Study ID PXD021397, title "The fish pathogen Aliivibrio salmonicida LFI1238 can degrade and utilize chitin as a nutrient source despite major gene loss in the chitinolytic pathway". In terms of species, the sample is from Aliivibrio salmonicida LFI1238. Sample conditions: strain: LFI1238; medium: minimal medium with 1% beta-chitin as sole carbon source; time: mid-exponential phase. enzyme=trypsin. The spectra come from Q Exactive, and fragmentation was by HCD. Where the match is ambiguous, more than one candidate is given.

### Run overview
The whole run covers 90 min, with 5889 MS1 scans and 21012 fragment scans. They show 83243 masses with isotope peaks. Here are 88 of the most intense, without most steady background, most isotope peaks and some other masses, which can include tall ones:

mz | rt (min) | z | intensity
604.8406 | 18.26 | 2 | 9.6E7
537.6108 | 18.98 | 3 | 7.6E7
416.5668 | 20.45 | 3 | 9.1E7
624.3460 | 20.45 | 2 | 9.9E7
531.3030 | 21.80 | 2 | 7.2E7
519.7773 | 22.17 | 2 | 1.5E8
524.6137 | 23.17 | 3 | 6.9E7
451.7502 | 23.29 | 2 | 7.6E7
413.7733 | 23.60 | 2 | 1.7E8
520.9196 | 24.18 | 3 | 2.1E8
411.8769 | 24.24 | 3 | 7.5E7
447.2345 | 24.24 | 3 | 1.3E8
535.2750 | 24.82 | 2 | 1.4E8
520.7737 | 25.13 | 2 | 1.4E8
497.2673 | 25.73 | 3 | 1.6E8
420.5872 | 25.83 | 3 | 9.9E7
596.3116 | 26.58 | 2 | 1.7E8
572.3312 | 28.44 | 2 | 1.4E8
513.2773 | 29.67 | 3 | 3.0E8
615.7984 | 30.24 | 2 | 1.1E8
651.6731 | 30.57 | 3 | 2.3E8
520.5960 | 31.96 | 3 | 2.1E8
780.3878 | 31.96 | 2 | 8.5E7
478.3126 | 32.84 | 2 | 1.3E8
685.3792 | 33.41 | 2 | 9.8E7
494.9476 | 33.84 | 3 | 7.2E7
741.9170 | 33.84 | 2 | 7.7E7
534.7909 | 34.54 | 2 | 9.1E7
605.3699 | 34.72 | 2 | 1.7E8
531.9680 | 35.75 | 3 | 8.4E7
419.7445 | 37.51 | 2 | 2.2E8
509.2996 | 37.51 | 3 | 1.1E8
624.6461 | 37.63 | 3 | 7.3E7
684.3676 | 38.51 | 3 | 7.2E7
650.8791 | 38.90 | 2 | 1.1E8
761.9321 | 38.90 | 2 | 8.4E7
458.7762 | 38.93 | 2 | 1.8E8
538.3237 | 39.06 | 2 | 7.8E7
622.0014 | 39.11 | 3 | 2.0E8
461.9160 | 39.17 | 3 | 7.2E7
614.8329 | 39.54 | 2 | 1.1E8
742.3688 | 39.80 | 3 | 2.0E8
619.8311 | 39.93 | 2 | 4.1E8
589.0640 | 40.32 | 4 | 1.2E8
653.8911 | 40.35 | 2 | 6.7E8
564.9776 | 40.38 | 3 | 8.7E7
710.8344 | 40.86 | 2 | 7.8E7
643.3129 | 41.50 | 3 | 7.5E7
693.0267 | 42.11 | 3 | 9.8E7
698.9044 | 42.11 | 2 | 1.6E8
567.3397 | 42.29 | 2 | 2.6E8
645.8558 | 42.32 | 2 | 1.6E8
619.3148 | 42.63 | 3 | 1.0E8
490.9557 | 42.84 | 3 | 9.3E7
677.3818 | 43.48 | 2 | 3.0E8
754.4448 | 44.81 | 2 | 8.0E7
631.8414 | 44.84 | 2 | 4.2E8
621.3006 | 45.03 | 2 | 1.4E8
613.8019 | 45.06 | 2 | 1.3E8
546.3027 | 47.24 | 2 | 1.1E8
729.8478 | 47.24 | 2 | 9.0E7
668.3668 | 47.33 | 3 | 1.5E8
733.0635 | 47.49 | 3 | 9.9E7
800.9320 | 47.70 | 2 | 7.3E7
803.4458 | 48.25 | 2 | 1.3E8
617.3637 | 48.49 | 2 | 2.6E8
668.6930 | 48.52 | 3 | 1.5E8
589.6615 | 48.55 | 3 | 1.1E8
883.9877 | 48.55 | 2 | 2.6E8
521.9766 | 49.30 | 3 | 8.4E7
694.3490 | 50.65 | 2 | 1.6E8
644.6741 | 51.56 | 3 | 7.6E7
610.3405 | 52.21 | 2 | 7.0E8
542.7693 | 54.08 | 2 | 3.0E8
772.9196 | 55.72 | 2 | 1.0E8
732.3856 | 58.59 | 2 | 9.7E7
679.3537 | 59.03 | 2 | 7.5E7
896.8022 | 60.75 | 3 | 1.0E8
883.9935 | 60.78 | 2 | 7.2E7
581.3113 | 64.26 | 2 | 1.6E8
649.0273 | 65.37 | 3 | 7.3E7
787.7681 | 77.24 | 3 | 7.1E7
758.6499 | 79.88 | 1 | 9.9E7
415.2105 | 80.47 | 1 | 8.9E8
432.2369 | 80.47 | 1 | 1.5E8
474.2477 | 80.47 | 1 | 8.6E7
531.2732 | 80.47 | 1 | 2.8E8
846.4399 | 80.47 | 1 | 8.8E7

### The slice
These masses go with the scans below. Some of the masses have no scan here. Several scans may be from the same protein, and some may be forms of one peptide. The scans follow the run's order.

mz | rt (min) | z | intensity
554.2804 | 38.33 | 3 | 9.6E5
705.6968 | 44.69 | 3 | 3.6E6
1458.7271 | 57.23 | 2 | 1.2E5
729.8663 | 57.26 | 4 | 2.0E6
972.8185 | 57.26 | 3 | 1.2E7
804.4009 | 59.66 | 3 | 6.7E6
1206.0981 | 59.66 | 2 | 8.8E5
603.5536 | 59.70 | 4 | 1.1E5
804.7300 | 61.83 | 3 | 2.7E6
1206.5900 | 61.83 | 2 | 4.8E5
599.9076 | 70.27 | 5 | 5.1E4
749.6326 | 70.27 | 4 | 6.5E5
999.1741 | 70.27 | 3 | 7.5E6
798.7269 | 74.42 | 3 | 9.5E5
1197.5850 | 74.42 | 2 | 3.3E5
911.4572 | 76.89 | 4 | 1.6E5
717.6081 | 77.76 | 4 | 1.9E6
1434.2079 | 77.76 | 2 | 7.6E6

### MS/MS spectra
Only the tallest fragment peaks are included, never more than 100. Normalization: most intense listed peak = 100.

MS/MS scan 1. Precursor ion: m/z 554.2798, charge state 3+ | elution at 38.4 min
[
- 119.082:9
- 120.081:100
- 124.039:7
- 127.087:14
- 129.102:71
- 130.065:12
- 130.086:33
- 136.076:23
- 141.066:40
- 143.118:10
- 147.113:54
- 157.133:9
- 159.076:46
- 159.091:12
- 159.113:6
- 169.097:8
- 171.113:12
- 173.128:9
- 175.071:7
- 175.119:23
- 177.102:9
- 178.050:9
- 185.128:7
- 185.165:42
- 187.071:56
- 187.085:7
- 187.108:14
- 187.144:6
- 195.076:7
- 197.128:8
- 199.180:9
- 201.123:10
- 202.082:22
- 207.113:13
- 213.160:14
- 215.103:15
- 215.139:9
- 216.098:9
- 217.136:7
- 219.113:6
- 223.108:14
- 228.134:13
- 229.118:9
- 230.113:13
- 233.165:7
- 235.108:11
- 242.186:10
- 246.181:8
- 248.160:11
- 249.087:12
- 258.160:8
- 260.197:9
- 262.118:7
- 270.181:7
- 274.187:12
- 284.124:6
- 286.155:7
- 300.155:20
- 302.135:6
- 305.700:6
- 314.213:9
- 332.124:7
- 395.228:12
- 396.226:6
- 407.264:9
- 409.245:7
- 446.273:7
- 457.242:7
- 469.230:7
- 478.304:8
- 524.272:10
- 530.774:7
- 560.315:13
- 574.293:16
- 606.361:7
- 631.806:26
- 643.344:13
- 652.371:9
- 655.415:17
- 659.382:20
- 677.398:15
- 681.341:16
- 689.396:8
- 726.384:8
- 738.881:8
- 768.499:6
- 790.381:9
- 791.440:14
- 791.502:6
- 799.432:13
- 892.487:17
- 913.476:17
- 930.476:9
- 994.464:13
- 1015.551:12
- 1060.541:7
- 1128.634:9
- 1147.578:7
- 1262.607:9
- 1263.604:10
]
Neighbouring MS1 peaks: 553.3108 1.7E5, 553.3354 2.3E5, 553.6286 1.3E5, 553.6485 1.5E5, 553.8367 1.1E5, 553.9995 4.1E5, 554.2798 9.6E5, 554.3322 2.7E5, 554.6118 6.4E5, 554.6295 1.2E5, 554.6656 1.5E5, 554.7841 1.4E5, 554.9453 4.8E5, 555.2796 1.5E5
Peak labels: 147.113 = y_1; 248.160 = y_2; 395.228 = y_3; 524.272 = y_4; 652.371 = y_5; 799.432 = y_6; 913.476 = y_7; 457.242 = y_7(2+); 1060.541 = y_8; 530.774 = y_8(2+); 1147.578 = y_9; 574.293 = y_9(2+); 1262.607 = y_10; 631.806 = y_10(2+); 681.341 = y_11(2+); 187.071 = b_2; 300.155 = b_3; 129.102 = y_1-18; 130.086 = y_1-17; 159.076 = a_2; 284.124 = internal VDS-18; 302.135 = internal VDS; 120.081 = imm(F); 1263.604 = y_10+i
Likeliest peptide: GEIVDSFNFKEFTK - 0.99
From: Thioredoxin peroxidase (VSAL_I2441, B6EK71)

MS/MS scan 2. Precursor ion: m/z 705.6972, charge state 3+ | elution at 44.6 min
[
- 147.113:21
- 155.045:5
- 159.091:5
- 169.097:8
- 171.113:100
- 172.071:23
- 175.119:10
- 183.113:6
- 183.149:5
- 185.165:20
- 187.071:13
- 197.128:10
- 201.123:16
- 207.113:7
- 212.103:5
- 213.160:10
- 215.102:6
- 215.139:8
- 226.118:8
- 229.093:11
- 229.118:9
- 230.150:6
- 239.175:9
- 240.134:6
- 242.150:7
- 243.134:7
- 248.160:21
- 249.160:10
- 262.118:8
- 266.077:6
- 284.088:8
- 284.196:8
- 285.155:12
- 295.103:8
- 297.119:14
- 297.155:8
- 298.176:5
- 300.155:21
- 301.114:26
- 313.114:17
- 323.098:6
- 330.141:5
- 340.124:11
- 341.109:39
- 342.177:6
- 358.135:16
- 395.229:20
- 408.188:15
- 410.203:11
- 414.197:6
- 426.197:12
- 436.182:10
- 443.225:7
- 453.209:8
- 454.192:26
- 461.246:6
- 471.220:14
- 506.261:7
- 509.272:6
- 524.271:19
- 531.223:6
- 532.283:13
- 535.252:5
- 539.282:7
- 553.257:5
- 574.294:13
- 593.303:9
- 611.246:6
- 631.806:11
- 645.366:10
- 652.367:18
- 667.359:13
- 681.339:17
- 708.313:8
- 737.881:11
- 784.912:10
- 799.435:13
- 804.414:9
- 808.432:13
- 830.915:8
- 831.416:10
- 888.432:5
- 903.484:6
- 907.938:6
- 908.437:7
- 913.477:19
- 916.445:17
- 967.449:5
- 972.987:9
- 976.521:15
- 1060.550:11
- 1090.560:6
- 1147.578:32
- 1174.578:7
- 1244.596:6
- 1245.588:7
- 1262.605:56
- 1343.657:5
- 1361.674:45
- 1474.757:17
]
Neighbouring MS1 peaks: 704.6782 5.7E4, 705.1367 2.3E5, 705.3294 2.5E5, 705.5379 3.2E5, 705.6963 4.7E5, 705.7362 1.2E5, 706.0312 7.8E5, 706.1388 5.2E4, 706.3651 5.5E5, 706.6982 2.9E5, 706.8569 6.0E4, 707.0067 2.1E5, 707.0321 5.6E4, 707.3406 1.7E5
Relative to scan 1, this peptide measures about 454.25 Da heavier. Recurring here: scan 1's y_6, y_7, y_8, y_9, y_9(2+), y_10, y_10(2+) and y_11(2+).
Peak labels: 147.113 = y_1; 248.160 = y_2; 395.229 = y_3; 524.271 = y_4; 652.367 = y_5; 799.435 = y_6; 913.477 = y_7; 1060.550 = y_8; 1147.578 = y_9; 574.294 = y_9(2+); 1262.605 = y_10; 631.806 = y_10(2+); 1361.674 = y_11; 681.339 = y_11(2+); 1474.757 = y_12; 737.881 = y_12(2+); 830.915 = y_14(2+); 916.445 = y_16(2+); 972.987 = y_17(2+); 171.113 = b_2; 284.196 = b_3; 230.150 = y_2-18; 506.261 = y_4-18; 1244.596 = y_10-18; 1245.588 = y_10-17; 1343.657 = y_11-18; 907.938 = y_16-17(2+); 172.071 = internal GN; 185.165 = internal VL-28; 187.071 = internal GE; 213.160 = internal VL; 215.102 = internal VD; 215.139 = internal EI-28; 229.093 = internal GNG; 243.134 = internal EI; 262.118 = internal FN; 285.155 = internal LGN; 300.155 = internal GEI; 301.114 = internal NGE; 342.177 = internal LGNG; 358.135 = internal GNGE; 414.197 = internal NGEI; 831.416 = y_14(2+)+i; 908.437 = y_16-17(2+)+i
Likeliest peptide: AVLGNGEIVDSFNFKEFTK - 0.99
From: Thioredoxin peroxidase (VSAL_I2441, B6EK71)

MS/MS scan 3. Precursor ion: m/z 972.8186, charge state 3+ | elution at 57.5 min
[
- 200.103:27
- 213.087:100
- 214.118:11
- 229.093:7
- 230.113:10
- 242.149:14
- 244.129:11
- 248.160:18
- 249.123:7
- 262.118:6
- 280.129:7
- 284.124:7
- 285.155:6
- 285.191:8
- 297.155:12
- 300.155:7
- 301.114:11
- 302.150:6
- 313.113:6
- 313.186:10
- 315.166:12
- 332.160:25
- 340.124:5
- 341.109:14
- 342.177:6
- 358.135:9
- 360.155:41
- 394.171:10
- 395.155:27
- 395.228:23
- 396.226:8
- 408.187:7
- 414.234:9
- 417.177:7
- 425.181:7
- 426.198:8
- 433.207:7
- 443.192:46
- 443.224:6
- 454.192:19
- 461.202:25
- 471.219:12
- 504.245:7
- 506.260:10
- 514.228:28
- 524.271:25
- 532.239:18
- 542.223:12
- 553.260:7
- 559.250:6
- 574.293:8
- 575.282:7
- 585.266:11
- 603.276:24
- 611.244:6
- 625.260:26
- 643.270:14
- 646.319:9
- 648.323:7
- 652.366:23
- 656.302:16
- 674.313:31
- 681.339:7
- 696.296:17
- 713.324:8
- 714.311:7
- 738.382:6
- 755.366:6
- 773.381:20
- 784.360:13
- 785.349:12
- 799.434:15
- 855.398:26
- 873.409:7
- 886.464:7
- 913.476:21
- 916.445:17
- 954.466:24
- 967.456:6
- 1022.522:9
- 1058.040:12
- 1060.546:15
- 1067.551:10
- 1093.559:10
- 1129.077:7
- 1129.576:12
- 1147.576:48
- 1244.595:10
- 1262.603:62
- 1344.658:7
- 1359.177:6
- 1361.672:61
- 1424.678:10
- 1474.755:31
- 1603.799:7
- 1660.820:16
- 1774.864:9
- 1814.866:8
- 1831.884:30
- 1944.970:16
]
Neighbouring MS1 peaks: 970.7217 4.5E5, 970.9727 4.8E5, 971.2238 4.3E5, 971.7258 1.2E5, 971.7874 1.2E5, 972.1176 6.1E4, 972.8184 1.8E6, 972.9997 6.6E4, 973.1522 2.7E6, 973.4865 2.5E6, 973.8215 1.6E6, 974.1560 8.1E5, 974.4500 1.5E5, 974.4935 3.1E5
Compared with scan 2, this peptide measures about 801.36 Da heavier. The peaks in common include scan 2's y_8, y_9, y_9(2+), y_10, y_11, y_11(2+), y_12 and y_16(2+).
Peak labels: 248.160 = y_2; 395.228 = y_3; 524.271 = y_4; 652.366 = y_5; 799.434 = y_6; 913.476 = y_7; 1060.546 = y_8; 1147.576 = y_9; 574.293 = y_9(2+); 1262.603 = y_10; 1361.672 = y_11; 681.339 = y_11(2+); 1474.755 = y_12; 1603.799 = y_13; 1660.820 = y_14; 1774.864 = y_15; 1831.884 = y_16; 916.445 = y_16(2+); 1944.970 = y_17; 1022.522 = y_18(2+); 1058.040 = y_19(2+); 1093.559 = y_20(2+); 1129.077 = y_21(2+); 1359.177 = y_25(2+); 200.103 = b_2; 297.155 = b_3; 559.250 = b_5; 873.409 = b_9; 506.260 = y_4-18; 1129.576 = y_9-18; 1244.595 = y_10-18; 1814.866 = y_16-17; 280.129 = b_3-17; 394.171 = b_4-18; 395.155 = b_4-17; 542.223 = b_5-17; 643.270 = b_6-17; 713.324 = b_7-18; 714.311 = b_7-17; 784.360 = b_8-18; 785.349 = b_8-17; 855.398 = b_9-18; 954.466 = b_10-18; 1067.551 = b_11-18; 1424.678 = b_15-18; 213.087 = internal PD; 214.118 = internal AAA; 229.093 = internal GNG; 242.149 = internal AAV; 244.129 = internal TAA; 249.123 = internal FT; 262.118 = internal FN; 284.124 = internal APD; 285.155 = internal LGN; 300.155 = internal GEI; 301.114 = internal NGE; 313.186 = internal AAAV; 315.166 = internal TAAA; 342.177 = internal LGNG; 358.135 = internal GNGE; 360.155 = internal PDF; 461.202 = internal PDFT; 532.239 = internal PDFTA; 603.276 = internal PDFTAA
Likeliest peptide: QAPDFTAAAVLGNGEIVDSFNFKEFTK - 0.99
From: Thioredoxin peroxidase (VSAL_I2441, B6EK71)

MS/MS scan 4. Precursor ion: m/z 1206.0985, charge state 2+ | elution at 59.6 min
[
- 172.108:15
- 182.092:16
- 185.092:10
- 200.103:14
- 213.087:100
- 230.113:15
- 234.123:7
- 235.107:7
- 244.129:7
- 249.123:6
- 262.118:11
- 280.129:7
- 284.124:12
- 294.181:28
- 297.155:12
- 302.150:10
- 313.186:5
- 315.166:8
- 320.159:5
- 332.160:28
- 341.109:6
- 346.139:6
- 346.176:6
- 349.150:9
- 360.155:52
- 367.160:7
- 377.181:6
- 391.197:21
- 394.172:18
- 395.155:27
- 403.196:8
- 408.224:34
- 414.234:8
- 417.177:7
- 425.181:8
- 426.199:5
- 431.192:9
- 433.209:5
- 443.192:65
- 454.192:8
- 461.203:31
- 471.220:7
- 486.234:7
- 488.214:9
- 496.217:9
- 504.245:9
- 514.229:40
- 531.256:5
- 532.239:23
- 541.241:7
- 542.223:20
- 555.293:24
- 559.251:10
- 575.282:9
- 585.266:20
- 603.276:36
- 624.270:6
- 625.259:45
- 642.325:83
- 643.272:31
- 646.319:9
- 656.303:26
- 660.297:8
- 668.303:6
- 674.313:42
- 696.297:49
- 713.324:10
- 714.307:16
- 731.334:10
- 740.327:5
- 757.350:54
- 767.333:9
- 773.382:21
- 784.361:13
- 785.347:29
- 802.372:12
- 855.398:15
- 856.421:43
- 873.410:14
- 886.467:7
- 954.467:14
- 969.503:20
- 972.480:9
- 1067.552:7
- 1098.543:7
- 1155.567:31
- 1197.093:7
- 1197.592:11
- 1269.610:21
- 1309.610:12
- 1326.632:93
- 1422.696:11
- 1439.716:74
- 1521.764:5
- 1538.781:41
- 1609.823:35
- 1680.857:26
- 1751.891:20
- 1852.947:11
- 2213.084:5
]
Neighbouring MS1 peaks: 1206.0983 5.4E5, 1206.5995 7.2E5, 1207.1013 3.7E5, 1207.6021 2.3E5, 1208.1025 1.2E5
Against scan 3, this peptide measures about 505.25 Da lighter. Shared peaks include scan 3's b_2, b_3, b_5 and b_9. Moved by the same mass: scan 3's y_6 to 294.181 (y_2 here), y_7 to 408.224 (y_3 here), y_8 to 555.293 (y_4 here), y_9 to 642.325 (y_5 here), y_10 to 757.350 (y_6 here).
Peak labels: 294.181 = y_2; 408.224 = y_3; 555.293 = y_4; 642.325 = y_5; 757.350 = y_6; 856.421 = y_7; 969.503 = y_8; 1098.543 = y_9; 1155.567 = y_10; 1269.610 = y_11; 1326.632 = y_12; 1439.716 = y_13; 1538.781 = y_14; 1609.823 = y_15; 1680.857 = y_16; 1751.891 = y_17; 1852.947 = y_18; 200.103 = b_2; 297.155 = b_3; 559.251 = b_5; 660.297 = b_6; 731.334 = b_7; 802.372 = b_8; 873.410 = b_9; 972.480 = b_10; 391.197 = y_3-17; 740.327 = y_6-17; 1309.610 = y_12-17; 1422.696 = y_13-17; 1521.764 = y_14-17; 182.092 = b_2-18; 280.129 = b_3-17; 394.172 = b_4-18; 395.155 = b_4-17; 541.241 = b_5-18; 542.223 = b_5-17; 643.272 = b_6-17; 713.324 = b_7-18; 714.307 = b_7-17; 784.361 = b_8-18; 785.347 = b_8-17; 855.398 = b_9-18; 954.467 = b_10-18; 1067.552 = b_11-18; 172.108 = a_2; 531.256 = a_5; 1197.093 = prec-18(2+); 1197.592 = prec-17(2+); 185.092 = internal PD-28; 213.087 = internal PD; 234.123 = internal FN-28; 235.107 = internal SF; 244.129 = internal TAA; 249.123 = internal FT; 262.118 = internal FN; 284.124 = internal APD; 302.150 = internal FTA-18; 313.186 = internal AAAV; 315.166 = internal TAAA; 320.159 = internal FTA; 349.150 = internal SFN; 360.155 = internal PDF; 431.192 = internal APDF; 461.203 = internal PDFT; 496.217 = internal SFNF; 532.239 = internal PDFTA; 603.276 = internal PDFTAA
Likeliest peptide: QAPDFTAAAVLGNGEIVDSFNFK - 0.99
From: Thioredoxin peroxidase (VSAL_I2441, B6EK71)

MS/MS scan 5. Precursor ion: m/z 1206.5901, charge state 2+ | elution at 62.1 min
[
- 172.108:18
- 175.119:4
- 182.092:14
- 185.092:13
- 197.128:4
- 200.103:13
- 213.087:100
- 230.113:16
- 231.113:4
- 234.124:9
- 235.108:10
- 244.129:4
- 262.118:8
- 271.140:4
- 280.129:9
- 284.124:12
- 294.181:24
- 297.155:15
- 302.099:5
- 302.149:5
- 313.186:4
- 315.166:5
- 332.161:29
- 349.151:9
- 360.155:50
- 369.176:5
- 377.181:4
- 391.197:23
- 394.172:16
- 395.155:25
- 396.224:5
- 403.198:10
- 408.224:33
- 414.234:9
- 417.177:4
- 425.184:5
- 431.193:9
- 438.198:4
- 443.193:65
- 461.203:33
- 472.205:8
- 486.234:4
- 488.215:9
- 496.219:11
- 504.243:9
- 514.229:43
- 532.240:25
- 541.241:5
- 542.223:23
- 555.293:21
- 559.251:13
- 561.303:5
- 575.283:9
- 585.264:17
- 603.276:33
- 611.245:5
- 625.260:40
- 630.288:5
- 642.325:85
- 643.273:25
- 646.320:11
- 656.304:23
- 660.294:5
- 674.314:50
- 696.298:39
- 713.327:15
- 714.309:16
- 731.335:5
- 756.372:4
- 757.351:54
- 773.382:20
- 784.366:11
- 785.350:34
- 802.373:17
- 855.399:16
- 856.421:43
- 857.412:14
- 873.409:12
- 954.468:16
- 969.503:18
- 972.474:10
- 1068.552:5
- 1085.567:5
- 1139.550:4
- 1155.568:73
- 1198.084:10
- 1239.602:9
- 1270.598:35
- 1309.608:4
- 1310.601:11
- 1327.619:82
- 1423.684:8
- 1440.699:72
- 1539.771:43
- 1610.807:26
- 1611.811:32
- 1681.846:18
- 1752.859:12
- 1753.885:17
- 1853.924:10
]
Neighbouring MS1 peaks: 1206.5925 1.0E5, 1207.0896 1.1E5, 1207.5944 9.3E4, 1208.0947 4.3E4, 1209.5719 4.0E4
Compared with scan 4, this peptide measures about 0.98 Da heavier. Recurring here: scan 4's y_2, y_3, y_4, y_5, y_6, y_7, y_8 and y_10. Shifted by that mass: scan 4's y_11 to 1270.598, y_12 to 1327.619, y_13 to 1440.699, y_14 to 1539.771, y_15 to 1610.807.
Peak labels: 294.181 = y_2; 408.224 = y_3; 555.293 = y_4; 642.325 = y_5; 757.351 = y_6; 856.421 = y_7; 969.503 = y_8; 1155.568 = y_10; 1270.598 = y_11; 1327.619 = y_12; 1440.699 = y_13; 1539.771 = y_14; 1610.807 = y_15; 1681.846 = y_16; 1853.924 = y_18; 200.103 = b_2; 297.155 = b_3; 559.251 = b_5; 660.294 = b_6; 731.335 = b_7; 802.373 = b_8; 873.409 = b_9; 972.474 = b_10; 1085.567 = b_11; 391.197 = y_3-17; 1309.608 = y_12-18; 1310.601 = y_12-17; 1423.684 = y_13-17; 182.092 = b_2-18; 280.129 = b_3-17; 394.172 = b_4-18; 395.155 = b_4-17; 541.241 = b_5-18; 542.223 = b_5-17; 643.273 = b_6-17; 713.327 = b_7-18; 714.309 = b_7-17; 784.366 = b_8-18; 785.350 = b_8-17; 855.399 = b_9-18; 954.468 = b_10-18; 1239.602 = b_13-18; 172.108 = a_2; 1198.084 = prec-17(2+); 185.092 = internal PD-28; 213.087 = internal PD; 234.124 = internal FN-28; 235.108 = internal SF; 244.129 = internal TAA; 262.118 = internal FN; 284.124 = internal APD; 302.099 = internal N[Deamidated]GE; 313.186 = internal AAAV; 315.166 = internal TAAA; 349.151 = internal SFN; 360.155 = internal PDF; 431.193 = internal APDF; 461.203 = internal PDFT; 496.219 = internal SFNF; 532.240 = internal PDFTA; 603.276 = internal PDFTAA; 1611.811 = y_15+i
Likeliest peptide: QAPDFTAAAVLGN[Deamidated]GEIVDSFNFK - 0.99
From: Thioredoxin peroxidase (VSAL_I2441, B6EK71)

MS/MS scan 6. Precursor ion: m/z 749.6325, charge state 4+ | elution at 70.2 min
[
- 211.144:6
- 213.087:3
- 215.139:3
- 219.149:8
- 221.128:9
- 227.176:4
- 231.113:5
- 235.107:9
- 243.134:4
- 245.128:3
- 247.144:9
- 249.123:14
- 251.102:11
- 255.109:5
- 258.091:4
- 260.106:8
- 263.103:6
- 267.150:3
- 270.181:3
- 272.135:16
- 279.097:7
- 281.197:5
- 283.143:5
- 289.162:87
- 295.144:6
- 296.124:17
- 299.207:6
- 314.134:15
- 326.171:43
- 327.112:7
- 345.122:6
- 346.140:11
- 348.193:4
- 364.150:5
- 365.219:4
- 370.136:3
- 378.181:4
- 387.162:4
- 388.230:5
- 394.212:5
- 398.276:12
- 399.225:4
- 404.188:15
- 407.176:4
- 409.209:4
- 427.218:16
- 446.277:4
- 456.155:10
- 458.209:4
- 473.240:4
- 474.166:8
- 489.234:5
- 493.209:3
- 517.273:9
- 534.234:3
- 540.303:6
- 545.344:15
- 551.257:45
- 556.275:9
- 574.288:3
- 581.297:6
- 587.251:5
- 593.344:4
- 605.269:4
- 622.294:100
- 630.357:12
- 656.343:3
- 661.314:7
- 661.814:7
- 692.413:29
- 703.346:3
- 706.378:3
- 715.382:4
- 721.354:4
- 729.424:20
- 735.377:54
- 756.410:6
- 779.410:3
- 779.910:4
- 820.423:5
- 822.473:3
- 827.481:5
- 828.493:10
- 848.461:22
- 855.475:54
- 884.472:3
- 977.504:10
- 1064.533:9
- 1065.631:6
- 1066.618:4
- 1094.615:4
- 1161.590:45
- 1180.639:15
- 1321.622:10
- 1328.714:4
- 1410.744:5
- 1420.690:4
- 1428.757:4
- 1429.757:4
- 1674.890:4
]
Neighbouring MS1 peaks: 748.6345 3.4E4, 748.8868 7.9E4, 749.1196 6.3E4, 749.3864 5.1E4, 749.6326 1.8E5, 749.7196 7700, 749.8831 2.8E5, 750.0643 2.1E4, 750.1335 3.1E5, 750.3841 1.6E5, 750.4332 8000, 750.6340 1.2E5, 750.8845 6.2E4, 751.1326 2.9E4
Peak labels: 289.162 = y_2; 404.188 = y_3; 551.257 = y_4; 622.294 = y_5; 735.377 = y_6; 848.461 = y_7; 977.504 = y_8; 1064.533 = y_9; 1161.590 = y_10; 581.297 = y_10(2+); 1321.622 = y_11; 661.314 = y_11(2+); 1420.690 = y_12; 299.207 = b_3; 398.276 = b_4; 545.344 = b_5; 692.413 = b_6; 855.475 = b_7; 1180.639 = b_10; 1428.757 = b_12; 1674.890 = b_14; 272.135 = y_2-17; 387.162 = y_3-17; 534.234 = y_4-17; 605.269 = y_5-17; 281.197 = b_3-18; 1410.744 = b_12-18; 779.410 = b_13-18(2+); 827.481 = a_7; 211.144 = internal PL; 215.139 = internal EL-28; 219.149 = internal VF-28; 221.128 = internal FT-28; 227.176 = internal LI; 231.113 = internal FT-18; 235.107 = internal DF-28; 243.134 = internal EL; 247.144 = internal VF; 249.123 = internal FT; 258.091 = internal C[Carbamidomethyl]P; 260.106 = internal VC[Carbamidomethyl]; 263.103 = internal DF; 267.150 = internal FF-28; 270.181 = internal AVV; 295.144 = internal FF; 296.124 = internal PSE-18; 314.134 = internal PSE; 326.171 = internal PLD; 327.112 = internal C[Carbamidomethyl]PS-18; 345.122 = internal C[Carbamidomethyl]PS; 346.140 = internal DFT-18; 348.193 = internal TFV; 364.150 = internal DFT; 394.212 = internal VFF; 407.176 = internal FVC[Carbamidomethyl]; 427.218 = internal PSEL; 458.209 = internal FFY; 473.240 = internal PLDF; 474.166 = internal C[Carbamidomethyl]PSE; 489.234 = internal YPLD; 540.303 = internal PSELI; 574.288 = internal PLDFT; 721.354 = internal PLDFTF; 661.814 = y_11(2+)+i; 779.910 = b_13-18(2+)+i; 1429.757 = b_12+i
Likeliest peptide: KAVVFFYPLDFTFVC[Carbamidomethyl]PSELIAFDNR - 0.99
From: Thioredoxin peroxidase (VSAL_I2441, B6EK71)

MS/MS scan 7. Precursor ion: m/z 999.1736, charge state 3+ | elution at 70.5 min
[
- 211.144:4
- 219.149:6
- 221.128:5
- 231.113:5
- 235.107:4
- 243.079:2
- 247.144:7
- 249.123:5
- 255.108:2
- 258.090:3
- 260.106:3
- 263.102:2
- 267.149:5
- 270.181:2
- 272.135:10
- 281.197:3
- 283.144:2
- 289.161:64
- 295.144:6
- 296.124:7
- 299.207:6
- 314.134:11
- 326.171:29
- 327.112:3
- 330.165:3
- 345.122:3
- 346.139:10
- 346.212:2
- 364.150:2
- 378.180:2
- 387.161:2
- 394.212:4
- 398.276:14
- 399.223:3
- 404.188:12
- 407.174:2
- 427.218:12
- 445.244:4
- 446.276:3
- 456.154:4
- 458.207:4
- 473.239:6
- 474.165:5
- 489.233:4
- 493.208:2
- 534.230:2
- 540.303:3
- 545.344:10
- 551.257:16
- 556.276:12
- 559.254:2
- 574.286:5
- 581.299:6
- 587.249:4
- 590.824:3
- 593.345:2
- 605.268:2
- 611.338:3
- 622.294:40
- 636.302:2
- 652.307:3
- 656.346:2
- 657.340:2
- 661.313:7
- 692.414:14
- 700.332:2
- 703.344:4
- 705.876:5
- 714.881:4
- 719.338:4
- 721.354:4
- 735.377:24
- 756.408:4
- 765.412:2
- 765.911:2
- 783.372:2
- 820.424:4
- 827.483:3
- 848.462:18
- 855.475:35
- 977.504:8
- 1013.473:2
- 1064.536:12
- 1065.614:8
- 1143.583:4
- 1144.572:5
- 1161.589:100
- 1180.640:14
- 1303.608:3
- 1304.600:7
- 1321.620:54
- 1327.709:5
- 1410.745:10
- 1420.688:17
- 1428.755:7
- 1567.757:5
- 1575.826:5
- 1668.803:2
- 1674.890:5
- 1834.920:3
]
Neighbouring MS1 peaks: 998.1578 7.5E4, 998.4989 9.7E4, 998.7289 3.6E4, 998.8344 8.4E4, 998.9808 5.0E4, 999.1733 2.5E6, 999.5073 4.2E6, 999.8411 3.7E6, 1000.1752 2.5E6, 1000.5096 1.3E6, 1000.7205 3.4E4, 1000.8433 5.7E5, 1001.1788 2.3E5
Same neutral mass as scan 6, in a different charge state and at about the same time. Recurring here: that scan's y_7, y_8, y_9, y_10, y_10(2+), y_11, y_11(2+) and y_12.
Peak labels: 289.161 = y_2; 404.188 = y_3; 551.257 = y_4; 622.294 = y_5; 735.377 = y_6; 848.462 = y_7; 977.504 = y_8; 1064.536 = y_9; 1161.589 = y_10; 581.299 = y_10(2+); 1321.620 = y_11; 661.313 = y_11(2+); 1420.688 = y_12; 1567.757 = y_13; 1668.803 = y_14; 299.207 = b_3; 398.276 = b_4; 545.344 = b_5; 692.414 = b_6; 855.475 = b_7; 1065.614 = b_9; 1180.640 = b_10; 590.824 = b_10(2+); 1327.709 = b_11; 1428.755 = b_12; 714.881 = b_12(2+); 1575.826 = b_13; 1674.890 = b_14; 1834.920 = b_15; 272.135 = y_2-17; 387.161 = y_3-17; 534.230 = y_4-17; 605.268 = y_5-17; 1143.583 = y_10-18; 1144.572 = y_10-17; 1303.608 = y_11-18; 1304.600 = y_11-17; 652.307 = y_11-18(2+); 281.197 = b_3-18; 1410.745 = b_12-18; 705.876 = b_12-18(2+); 827.483 = a_7; 211.144 = internal PL; 219.149 = internal VF-28; 221.128 = internal FT-28; 231.113 = internal FT-18; 235.107 = internal DF-28; 247.144 = internal VF; 249.123 = internal FT; 258.090 = internal C[Carbamidomethyl]P; 260.106 = internal VC[Carbamidomethyl]; 263.102 = internal DF; 267.149 = internal FF-28; 270.181 = internal AVV; 295.144 = internal FF; 296.124 = internal PSE-18; 314.134 = internal PSE; 326.171 = internal PLD; 327.112 = internal C[Carbamidomethyl]PS-18; 330.165 = internal SEL; 345.122 = internal C[Carbamidomethyl]PS; 346.139 = internal DFT-18; 346.212 = internal VVF; 364.150 = internal DFT; 394.212 = internal VFF; 407.174 = internal FVC[Carbamidomethyl]; 427.218 = internal PSEL; 458.207 = internal FFY; 473.239 = internal PLDF; 474.165 = internal C[Carbamidomethyl]PSE; 489.233 = internal YPLD; 540.303 = internal PSELI; 574.286 = internal PLDFT; 611.338 = internal PSELIA; 721.354 = internal PLDFTF
Likeliest peptide: KAVVFFYPLDFTFVC[Carbamidomethyl]PSELIAFDNR - 0.99
From: Thioredoxin peroxidase (VSAL_I2441, B6EK71)

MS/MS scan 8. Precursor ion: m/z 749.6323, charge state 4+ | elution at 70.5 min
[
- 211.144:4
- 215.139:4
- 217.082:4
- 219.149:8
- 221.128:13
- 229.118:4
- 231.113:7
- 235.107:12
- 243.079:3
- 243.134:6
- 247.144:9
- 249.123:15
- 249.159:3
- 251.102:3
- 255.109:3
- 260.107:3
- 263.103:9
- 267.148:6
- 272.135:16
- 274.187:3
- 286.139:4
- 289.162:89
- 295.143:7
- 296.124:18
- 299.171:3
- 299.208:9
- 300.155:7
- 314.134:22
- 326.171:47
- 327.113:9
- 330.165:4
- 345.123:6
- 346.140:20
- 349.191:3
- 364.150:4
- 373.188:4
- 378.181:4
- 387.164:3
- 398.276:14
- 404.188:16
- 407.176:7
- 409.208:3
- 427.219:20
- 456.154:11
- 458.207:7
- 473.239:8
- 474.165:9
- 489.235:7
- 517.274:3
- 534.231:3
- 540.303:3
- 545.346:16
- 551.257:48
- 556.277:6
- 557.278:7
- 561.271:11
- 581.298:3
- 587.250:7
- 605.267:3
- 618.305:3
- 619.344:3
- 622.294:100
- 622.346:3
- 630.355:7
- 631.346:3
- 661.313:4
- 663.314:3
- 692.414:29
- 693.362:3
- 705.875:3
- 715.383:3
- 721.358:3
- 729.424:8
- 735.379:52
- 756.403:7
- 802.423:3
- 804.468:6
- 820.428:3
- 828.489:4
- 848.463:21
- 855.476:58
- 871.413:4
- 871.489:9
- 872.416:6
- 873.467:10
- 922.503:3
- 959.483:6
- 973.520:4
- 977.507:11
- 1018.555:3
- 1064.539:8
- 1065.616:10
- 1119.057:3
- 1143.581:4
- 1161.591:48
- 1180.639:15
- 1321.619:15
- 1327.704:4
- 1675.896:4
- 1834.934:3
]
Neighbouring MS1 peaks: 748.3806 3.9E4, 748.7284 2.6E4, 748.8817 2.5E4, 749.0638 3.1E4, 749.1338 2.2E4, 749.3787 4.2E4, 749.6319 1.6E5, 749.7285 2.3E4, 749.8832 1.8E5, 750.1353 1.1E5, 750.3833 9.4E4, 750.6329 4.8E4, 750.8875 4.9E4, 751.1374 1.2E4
Same precursor as scan 6 and at about the same time. The peaks in common include scan 6's y_6, y_7, y_8, y_9, y_10, y_10(2+), y_11 and y_11(2+).
Peak labels: 289.162 = y_2; 404.188 = y_3; 551.257 = y_4; 622.294 = y_5; 735.379 = y_6; 848.463 = y_7; 977.507 = y_8; 1064.539 = y_9; 1161.591 = y_10; 581.298 = y_10(2+); 1321.619 = y_11; 661.313 = y_11(2+); 299.208 = b_3; 398.276 = b_4; 545.346 = b_5; 692.414 = b_6; 855.476 = b_7; 1065.616 = b_9; 1180.639 = b_10; 1327.704 = b_11; 1834.934 = b_15; 272.135 = y_2-17; 387.164 = y_3-17; 534.231 = y_4-17; 605.267 = y_5-17; 1143.581 = y_10-18; 705.875 = b_12-18(2+); 211.144 = internal PL; 215.139 = internal EL-28; 217.082 = internal SE; 219.149 = internal VF-28; 221.128 = internal FT-28; 229.118 = internal LD; 231.113 = internal FT-18; 235.107 = internal DF-28; 243.134 = internal EL; 247.144 = internal VF; 249.123 = internal FT; 260.107 = internal VC[Carbamidomethyl]; 263.103 = internal DF; 267.148 = internal FF-28; 295.143 = internal FF; 296.124 = internal PSE-18; 314.134 = internal PSE; 326.171 = internal PLD; 327.113 = internal C[Carbamidomethyl]PS-18; 330.165 = internal SEL; 345.123 = internal C[Carbamidomethyl]PS; 346.140 = internal DFT-18; 364.150 = internal DFT; 407.176 = internal FVC[Carbamidomethyl]; 427.219 = internal PSEL; 458.207 = internal FFY; 473.239 = internal PLDF; 474.165 = internal C[Carbamidomethyl]PSE; 489.235 = internal YPLD; 540.303 = internal PSELI; 557.278 = internal VFFY; 721.358 = internal PLDFTF
Likeliest peptide: KAVVFFYPLDFTFVC[Carbamidomethyl]PSELIAFDNR - 0.99
From: Thioredoxin peroxidase (VSAL_I2441, B6EK71)

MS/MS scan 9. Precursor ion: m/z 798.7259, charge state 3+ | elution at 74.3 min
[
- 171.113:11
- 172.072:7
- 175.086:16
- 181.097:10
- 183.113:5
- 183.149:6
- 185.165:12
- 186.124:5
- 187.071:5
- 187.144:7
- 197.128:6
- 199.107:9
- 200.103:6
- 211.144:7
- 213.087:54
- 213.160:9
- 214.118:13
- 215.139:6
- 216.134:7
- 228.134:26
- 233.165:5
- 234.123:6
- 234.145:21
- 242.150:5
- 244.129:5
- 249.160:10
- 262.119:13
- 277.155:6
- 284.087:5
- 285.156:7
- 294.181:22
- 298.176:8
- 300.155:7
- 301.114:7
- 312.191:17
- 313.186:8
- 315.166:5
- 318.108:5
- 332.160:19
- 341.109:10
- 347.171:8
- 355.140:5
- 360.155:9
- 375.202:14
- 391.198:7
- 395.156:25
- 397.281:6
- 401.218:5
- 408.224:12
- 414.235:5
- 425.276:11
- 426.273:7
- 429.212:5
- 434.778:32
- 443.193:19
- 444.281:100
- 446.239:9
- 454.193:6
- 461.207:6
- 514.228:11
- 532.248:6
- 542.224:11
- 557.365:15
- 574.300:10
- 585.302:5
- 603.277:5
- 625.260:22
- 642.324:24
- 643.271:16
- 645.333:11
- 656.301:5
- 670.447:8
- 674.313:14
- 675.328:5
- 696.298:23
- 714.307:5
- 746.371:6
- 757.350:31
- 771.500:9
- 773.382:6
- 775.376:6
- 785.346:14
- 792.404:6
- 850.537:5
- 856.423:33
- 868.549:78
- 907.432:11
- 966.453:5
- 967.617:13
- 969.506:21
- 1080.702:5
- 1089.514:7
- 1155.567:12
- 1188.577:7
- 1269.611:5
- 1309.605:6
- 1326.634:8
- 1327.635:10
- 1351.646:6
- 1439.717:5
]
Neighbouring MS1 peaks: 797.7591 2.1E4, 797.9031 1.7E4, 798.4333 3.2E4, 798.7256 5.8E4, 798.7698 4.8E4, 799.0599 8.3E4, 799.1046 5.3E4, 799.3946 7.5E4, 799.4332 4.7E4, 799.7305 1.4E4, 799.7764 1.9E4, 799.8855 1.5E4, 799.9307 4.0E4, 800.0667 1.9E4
Against scan 4, the neutral mass is about 17.03 Da lighter. Recurring here: scan 4's y_5, y_6, y_7, y_8, y_10, y_11, y_12 and y_13. Moved by the same mass: scan 4's b_5 to 542.224, b_6 to 643.271, b_7 to 714.307, b_8 to 785.346.
Peak labels: 294.181 = y_2; 408.224 = y_3; 642.324 = y_5; 757.350 = y_6; 856.423 = y_7; 969.506 = y_8; 1155.567 = y_10; 1269.611 = y_11; 1326.634 = y_12; 1439.717 = y_13; 395.156 = b_4; 542.224 = b_5; 643.271 = b_6; 714.307 = b_7; 785.346 = b_8; 277.155 = y_2-17; 391.198 = y_3-17; 1309.605 = y_12-17; 262.119 = b_3-18; 625.260 = b_6-18; 696.298 = b_7-18; 514.228 = a_5; 214.118 = internal AAA; 242.150 = internal AAV; 244.129 = internal TAA; 285.156 = internal LGN; 300.155 = internal GEI; 301.114 = internal NGE; 313.186 = internal AAAV; 315.166 = internal TAAA; 360.155 = internal PDF; 603.277 = internal PDFTAA; 1327.635 = y_12+i
Likeliest peptide: [Gln->pyro-Glu]-QAPDFTAAAVLGNGEIVDSFNFK - 0.99
From: Thioredoxin peroxidase (VSAL_I2441, B6EK71)

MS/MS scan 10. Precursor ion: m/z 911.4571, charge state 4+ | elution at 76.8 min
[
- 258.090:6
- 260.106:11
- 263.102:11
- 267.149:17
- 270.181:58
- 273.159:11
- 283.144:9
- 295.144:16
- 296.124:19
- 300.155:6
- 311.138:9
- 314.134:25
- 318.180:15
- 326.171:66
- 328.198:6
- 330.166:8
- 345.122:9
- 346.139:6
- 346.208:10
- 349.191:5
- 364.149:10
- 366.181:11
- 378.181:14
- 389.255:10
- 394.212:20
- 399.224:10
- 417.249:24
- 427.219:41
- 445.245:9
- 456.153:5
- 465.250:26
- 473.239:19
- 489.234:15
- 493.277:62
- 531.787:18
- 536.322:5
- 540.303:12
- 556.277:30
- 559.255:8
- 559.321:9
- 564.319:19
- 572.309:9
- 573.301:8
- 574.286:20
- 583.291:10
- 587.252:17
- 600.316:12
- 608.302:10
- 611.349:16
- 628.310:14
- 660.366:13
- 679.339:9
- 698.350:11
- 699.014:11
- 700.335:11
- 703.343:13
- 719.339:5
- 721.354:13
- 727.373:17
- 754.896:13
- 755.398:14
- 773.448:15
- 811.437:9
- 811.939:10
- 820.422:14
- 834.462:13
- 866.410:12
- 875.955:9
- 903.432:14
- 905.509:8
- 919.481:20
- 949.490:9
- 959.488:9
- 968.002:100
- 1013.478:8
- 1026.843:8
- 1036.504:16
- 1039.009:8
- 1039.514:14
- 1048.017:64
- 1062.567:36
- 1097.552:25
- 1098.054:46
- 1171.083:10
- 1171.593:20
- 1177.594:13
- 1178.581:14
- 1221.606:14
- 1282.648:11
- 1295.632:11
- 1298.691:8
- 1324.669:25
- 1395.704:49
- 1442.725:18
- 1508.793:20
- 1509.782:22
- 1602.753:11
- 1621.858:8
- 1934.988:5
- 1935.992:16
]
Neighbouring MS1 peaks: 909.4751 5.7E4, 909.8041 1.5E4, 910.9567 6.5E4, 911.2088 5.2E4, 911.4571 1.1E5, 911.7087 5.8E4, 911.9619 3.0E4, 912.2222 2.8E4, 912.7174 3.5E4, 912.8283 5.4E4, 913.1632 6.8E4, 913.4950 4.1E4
Peak labels: 346.208 = y_3; 493.277 = y_4; 608.302 = y_5; 679.339 = y_6; 1062.567 = y_9; 531.787 = y_9(2+); 1177.594 = y_10; 1324.669 = y_11; 1395.704 = y_12; 698.350 = y_12(2+); 1508.793 = y_13; 754.896 = y_13(2+); 1621.858 = y_14; 811.437 = y_14(2+); 875.955 = y_15(2+); 919.481 = y_16(2+); 1934.988 = y_17; 968.002 = y_17(2+); 1048.017 = y_18(2+); 699.014 = y_18(3+); 1097.552 = y_19(2+); 1171.083 = y_20(2+); 1221.606 = y_21(2+); 270.181 = b_3; 417.249 = b_4; 564.319 = b_5; 727.373 = b_6; 328.198 = y_3-18; 959.488 = y_17-17(2+); 1039.009 = y_18-18(2+); 1282.648 = b_11-18; 389.255 = a_4; 536.322 = a_5; 258.090 = internal C[Carbamidomethyl]P; 260.106 = internal VC[Carbamidomethyl]; 263.102 = internal DF; 267.149 = internal FF-28; 283.144 = internal FY-28; 295.144 = internal FF; 296.124 = internal PSE-18; 300.155 = internal LAD; 311.138 = internal FY; 314.134 = internal PSE; 326.171 = internal PLD; 330.166 = internal SEL; 345.122 = internal C[Carbamidomethyl]PS; 346.139 = internal DFT-18; 364.149 = internal DFT; 394.212 = internal VFF; 427.219 = internal PSEL; 473.239 = internal PLDF; 489.234 = internal YPLD; 540.303 = internal PSELI; 574.286 = internal PLDFT; 721.354 = internal PLDFTF; 755.398 = y_13(2+)+i; 811.939 = y_14(2+)+i; 1039.514 = y_18-18(2+)+i; 1098.054 = y_19(2+)+i; 1171.593 = y_20(2+)+i; 1935.992 = y_17+i
Likeliest peptide: AVVFFYPLDFTFVC[Carbamidomethyl]PSELIAFDNRLADFQAK selected as M+2 - 0.90
From: Thioredoxin peroxidase (VSAL_I2441, B6EK71)

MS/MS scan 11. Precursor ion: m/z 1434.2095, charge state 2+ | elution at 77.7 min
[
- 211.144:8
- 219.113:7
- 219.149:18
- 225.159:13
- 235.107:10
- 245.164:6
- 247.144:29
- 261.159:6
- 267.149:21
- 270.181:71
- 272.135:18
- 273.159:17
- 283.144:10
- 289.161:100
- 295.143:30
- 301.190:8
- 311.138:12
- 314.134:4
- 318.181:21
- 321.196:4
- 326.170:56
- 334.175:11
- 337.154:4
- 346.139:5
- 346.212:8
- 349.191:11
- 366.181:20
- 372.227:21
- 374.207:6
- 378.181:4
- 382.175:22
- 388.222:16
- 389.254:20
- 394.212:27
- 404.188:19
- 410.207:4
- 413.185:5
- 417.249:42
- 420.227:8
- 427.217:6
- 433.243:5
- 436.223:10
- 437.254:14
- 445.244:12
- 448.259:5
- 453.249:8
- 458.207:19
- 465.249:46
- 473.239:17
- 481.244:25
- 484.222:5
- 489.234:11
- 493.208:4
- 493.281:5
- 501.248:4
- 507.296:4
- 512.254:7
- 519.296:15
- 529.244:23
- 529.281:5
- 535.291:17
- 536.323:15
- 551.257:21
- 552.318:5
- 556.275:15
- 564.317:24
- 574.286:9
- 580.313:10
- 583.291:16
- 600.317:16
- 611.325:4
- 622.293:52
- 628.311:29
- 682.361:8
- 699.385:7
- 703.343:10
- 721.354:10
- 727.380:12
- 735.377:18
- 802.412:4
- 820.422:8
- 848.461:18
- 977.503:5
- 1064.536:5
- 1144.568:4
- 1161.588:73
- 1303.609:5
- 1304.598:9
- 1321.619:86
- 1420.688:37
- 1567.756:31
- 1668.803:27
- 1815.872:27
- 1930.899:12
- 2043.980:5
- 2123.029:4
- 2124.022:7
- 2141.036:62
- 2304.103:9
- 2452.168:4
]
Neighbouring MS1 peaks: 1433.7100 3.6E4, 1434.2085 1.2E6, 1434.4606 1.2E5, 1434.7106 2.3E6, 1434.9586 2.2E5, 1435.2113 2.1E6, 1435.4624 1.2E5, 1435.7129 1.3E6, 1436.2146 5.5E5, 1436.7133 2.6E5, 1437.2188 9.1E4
Relative to scan 7, the neutral mass is about 128.09 Da lighter. Shared peaks include scan 7's y_7, y_8, y_9, y_10, y_11, y_12, y_13 and y_14. Moved by the same mass: scan 7's b_4 to 270.181 (b_3 here), b_5 to 417.249 (b_4 here), b_6 to 564.317 (b_5 here), b_7 to 727.380 (b_6 here).
Peak labels: 289.161 = y_2; 404.188 = y_3; 551.257 = y_4; 622.293 = y_5; 735.377 = y_6; 848.461 = y_7; 977.503 = y_8; 1064.536 = y_9; 1161.588 = y_10; 1321.619 = y_11; 1420.688 = y_12; 1567.756 = y_13; 1668.803 = y_14; 1815.872 = y_15; 1930.899 = y_16; 2043.980 = y_17; 2141.036 = y_18; 2304.103 = y_19; 270.181 = b_3; 417.249 = b_4; 564.317 = b_5; 727.380 = b_6; 272.135 = y_2-17; 1144.568 = y_10-17; 1303.609 = y_11-18; 1304.598 = y_11-17; 2123.029 = y_18-18; 2124.022 = y_18-17; 389.254 = a_4; 536.323 = a_5; 699.385 = a_6; 211.144 = internal PL; 219.113 = internal AF; 219.149 = internal VF-28; 247.144 = internal VF; 267.149 = internal FF-28; 283.144 = internal FY-28; 295.143 = internal FF; 311.138 = internal FY; 314.134 = internal PSE; 326.170 = internal PLD; 346.212 = internal VVF; 374.207 = internal YPL; 394.212 = internal VFF; 427.217 = internal PSEL; 458.207 = internal FFY; 473.239 = internal PLDF; 489.234 = internal YPLD; 493.281 = internal VVFF; 574.286 = internal PLDFT; 721.354 = internal PLDFTF
Likeliest peptide: AVVFFYPLDFTFVC[Carbamidomethyl]PSELIAFDNR - 0.99
From: Thioredoxin peroxidase (VSAL_I2441, B6EK71)

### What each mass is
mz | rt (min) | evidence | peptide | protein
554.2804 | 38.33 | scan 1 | GEIVDSFNFKEFTK | Thioredoxin peroxidase (B6EK71)
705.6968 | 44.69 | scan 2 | AVLGNGEIVDSFNFKEFTK | Thioredoxin peroxidase (B6EK71)
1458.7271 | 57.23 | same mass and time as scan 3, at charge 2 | QAPDFTAAAVLGNGEIVDSFNFKEFTK | Thioredoxin peroxidase (B6EK71)
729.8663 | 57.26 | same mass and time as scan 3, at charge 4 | QAPDFTAAAVLGNGEIVDSFNFKEFTK | Thioredoxin peroxidase (B6EK71)
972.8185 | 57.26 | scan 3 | QAPDFTAAAVLGNGEIVDSFNFKEFTK | Thioredoxin peroxidase (B6EK71)
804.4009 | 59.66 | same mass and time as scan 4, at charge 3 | QAPDFTAAAVLGNGEIVDSFNFK | Thioredoxin peroxidase (B6EK71)
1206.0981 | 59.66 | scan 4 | QAPDFTAAAVLGNGEIVDSFNFK | Thioredoxin peroxidase (B6EK71)
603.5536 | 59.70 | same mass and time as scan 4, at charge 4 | QAPDFTAAAVLGNGEIVDSFNFK | Thioredoxin peroxidase (B6EK71)
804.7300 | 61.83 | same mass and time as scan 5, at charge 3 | QAPDFTAAAVLGN[Deamidated]GEIVDSFNFK | Thioredoxin peroxidase (B6EK71)
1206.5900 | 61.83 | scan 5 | QAPDFTAAAVLGN[Deamidated]GEIVDSFNFK | Thioredoxin peroxidase (B6EK71)
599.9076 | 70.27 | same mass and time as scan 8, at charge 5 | KAVVFFYPLDFTFVC[Carbamidomethyl]PSELIAFDNR | Thioredoxin peroxidase (B6EK71)
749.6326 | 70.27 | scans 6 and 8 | KAVVFFYPLDFTFVC[Carbamidomethyl]PSELIAFDNR | Thioredoxin peroxidase (B6EK71)
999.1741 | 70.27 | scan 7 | KAVVFFYPLDFTFVC[Carbamidomethyl]PSELIAFDNR | Thioredoxin peroxidase (B6EK71)
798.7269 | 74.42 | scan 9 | [Gln->pyro-Glu]-QAPDFTAAAVLGNGEIVDSFNFK | Thioredoxin peroxidase (B6EK71)
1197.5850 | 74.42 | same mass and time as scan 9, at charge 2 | [Gln->pyro-Glu]-QAPDFTAAAVLGNGEIVDSFNFK | Thioredoxin peroxidase (B6EK71)
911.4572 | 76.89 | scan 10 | AVVFFYPLDFTFVC[Carbamidomethyl]PSELIAFDNRLADFQAK selected as M+2 | Thioredoxin peroxidase (B6EK71)
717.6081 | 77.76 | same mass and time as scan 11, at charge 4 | AVVFFYPLDFTFVC[Carbamidomethyl]PSELIAFDNR | Thioredoxin peroxidase (B6EK71)
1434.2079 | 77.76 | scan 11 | AVVFFYPLDFTFVC[Carbamidomethyl]PSELIAFDNR | Thioredoxin peroxidase (B6EK71)

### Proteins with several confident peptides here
- Scans 1, 2, 3, 4, 5, 6, 7, 8, 9, 10 and 11: 7 peptides of Thioredoxin peroxidase (VSAL_I2441, B6EK71). These scans cover residues 7-33 and 36-67 of its 202 residues.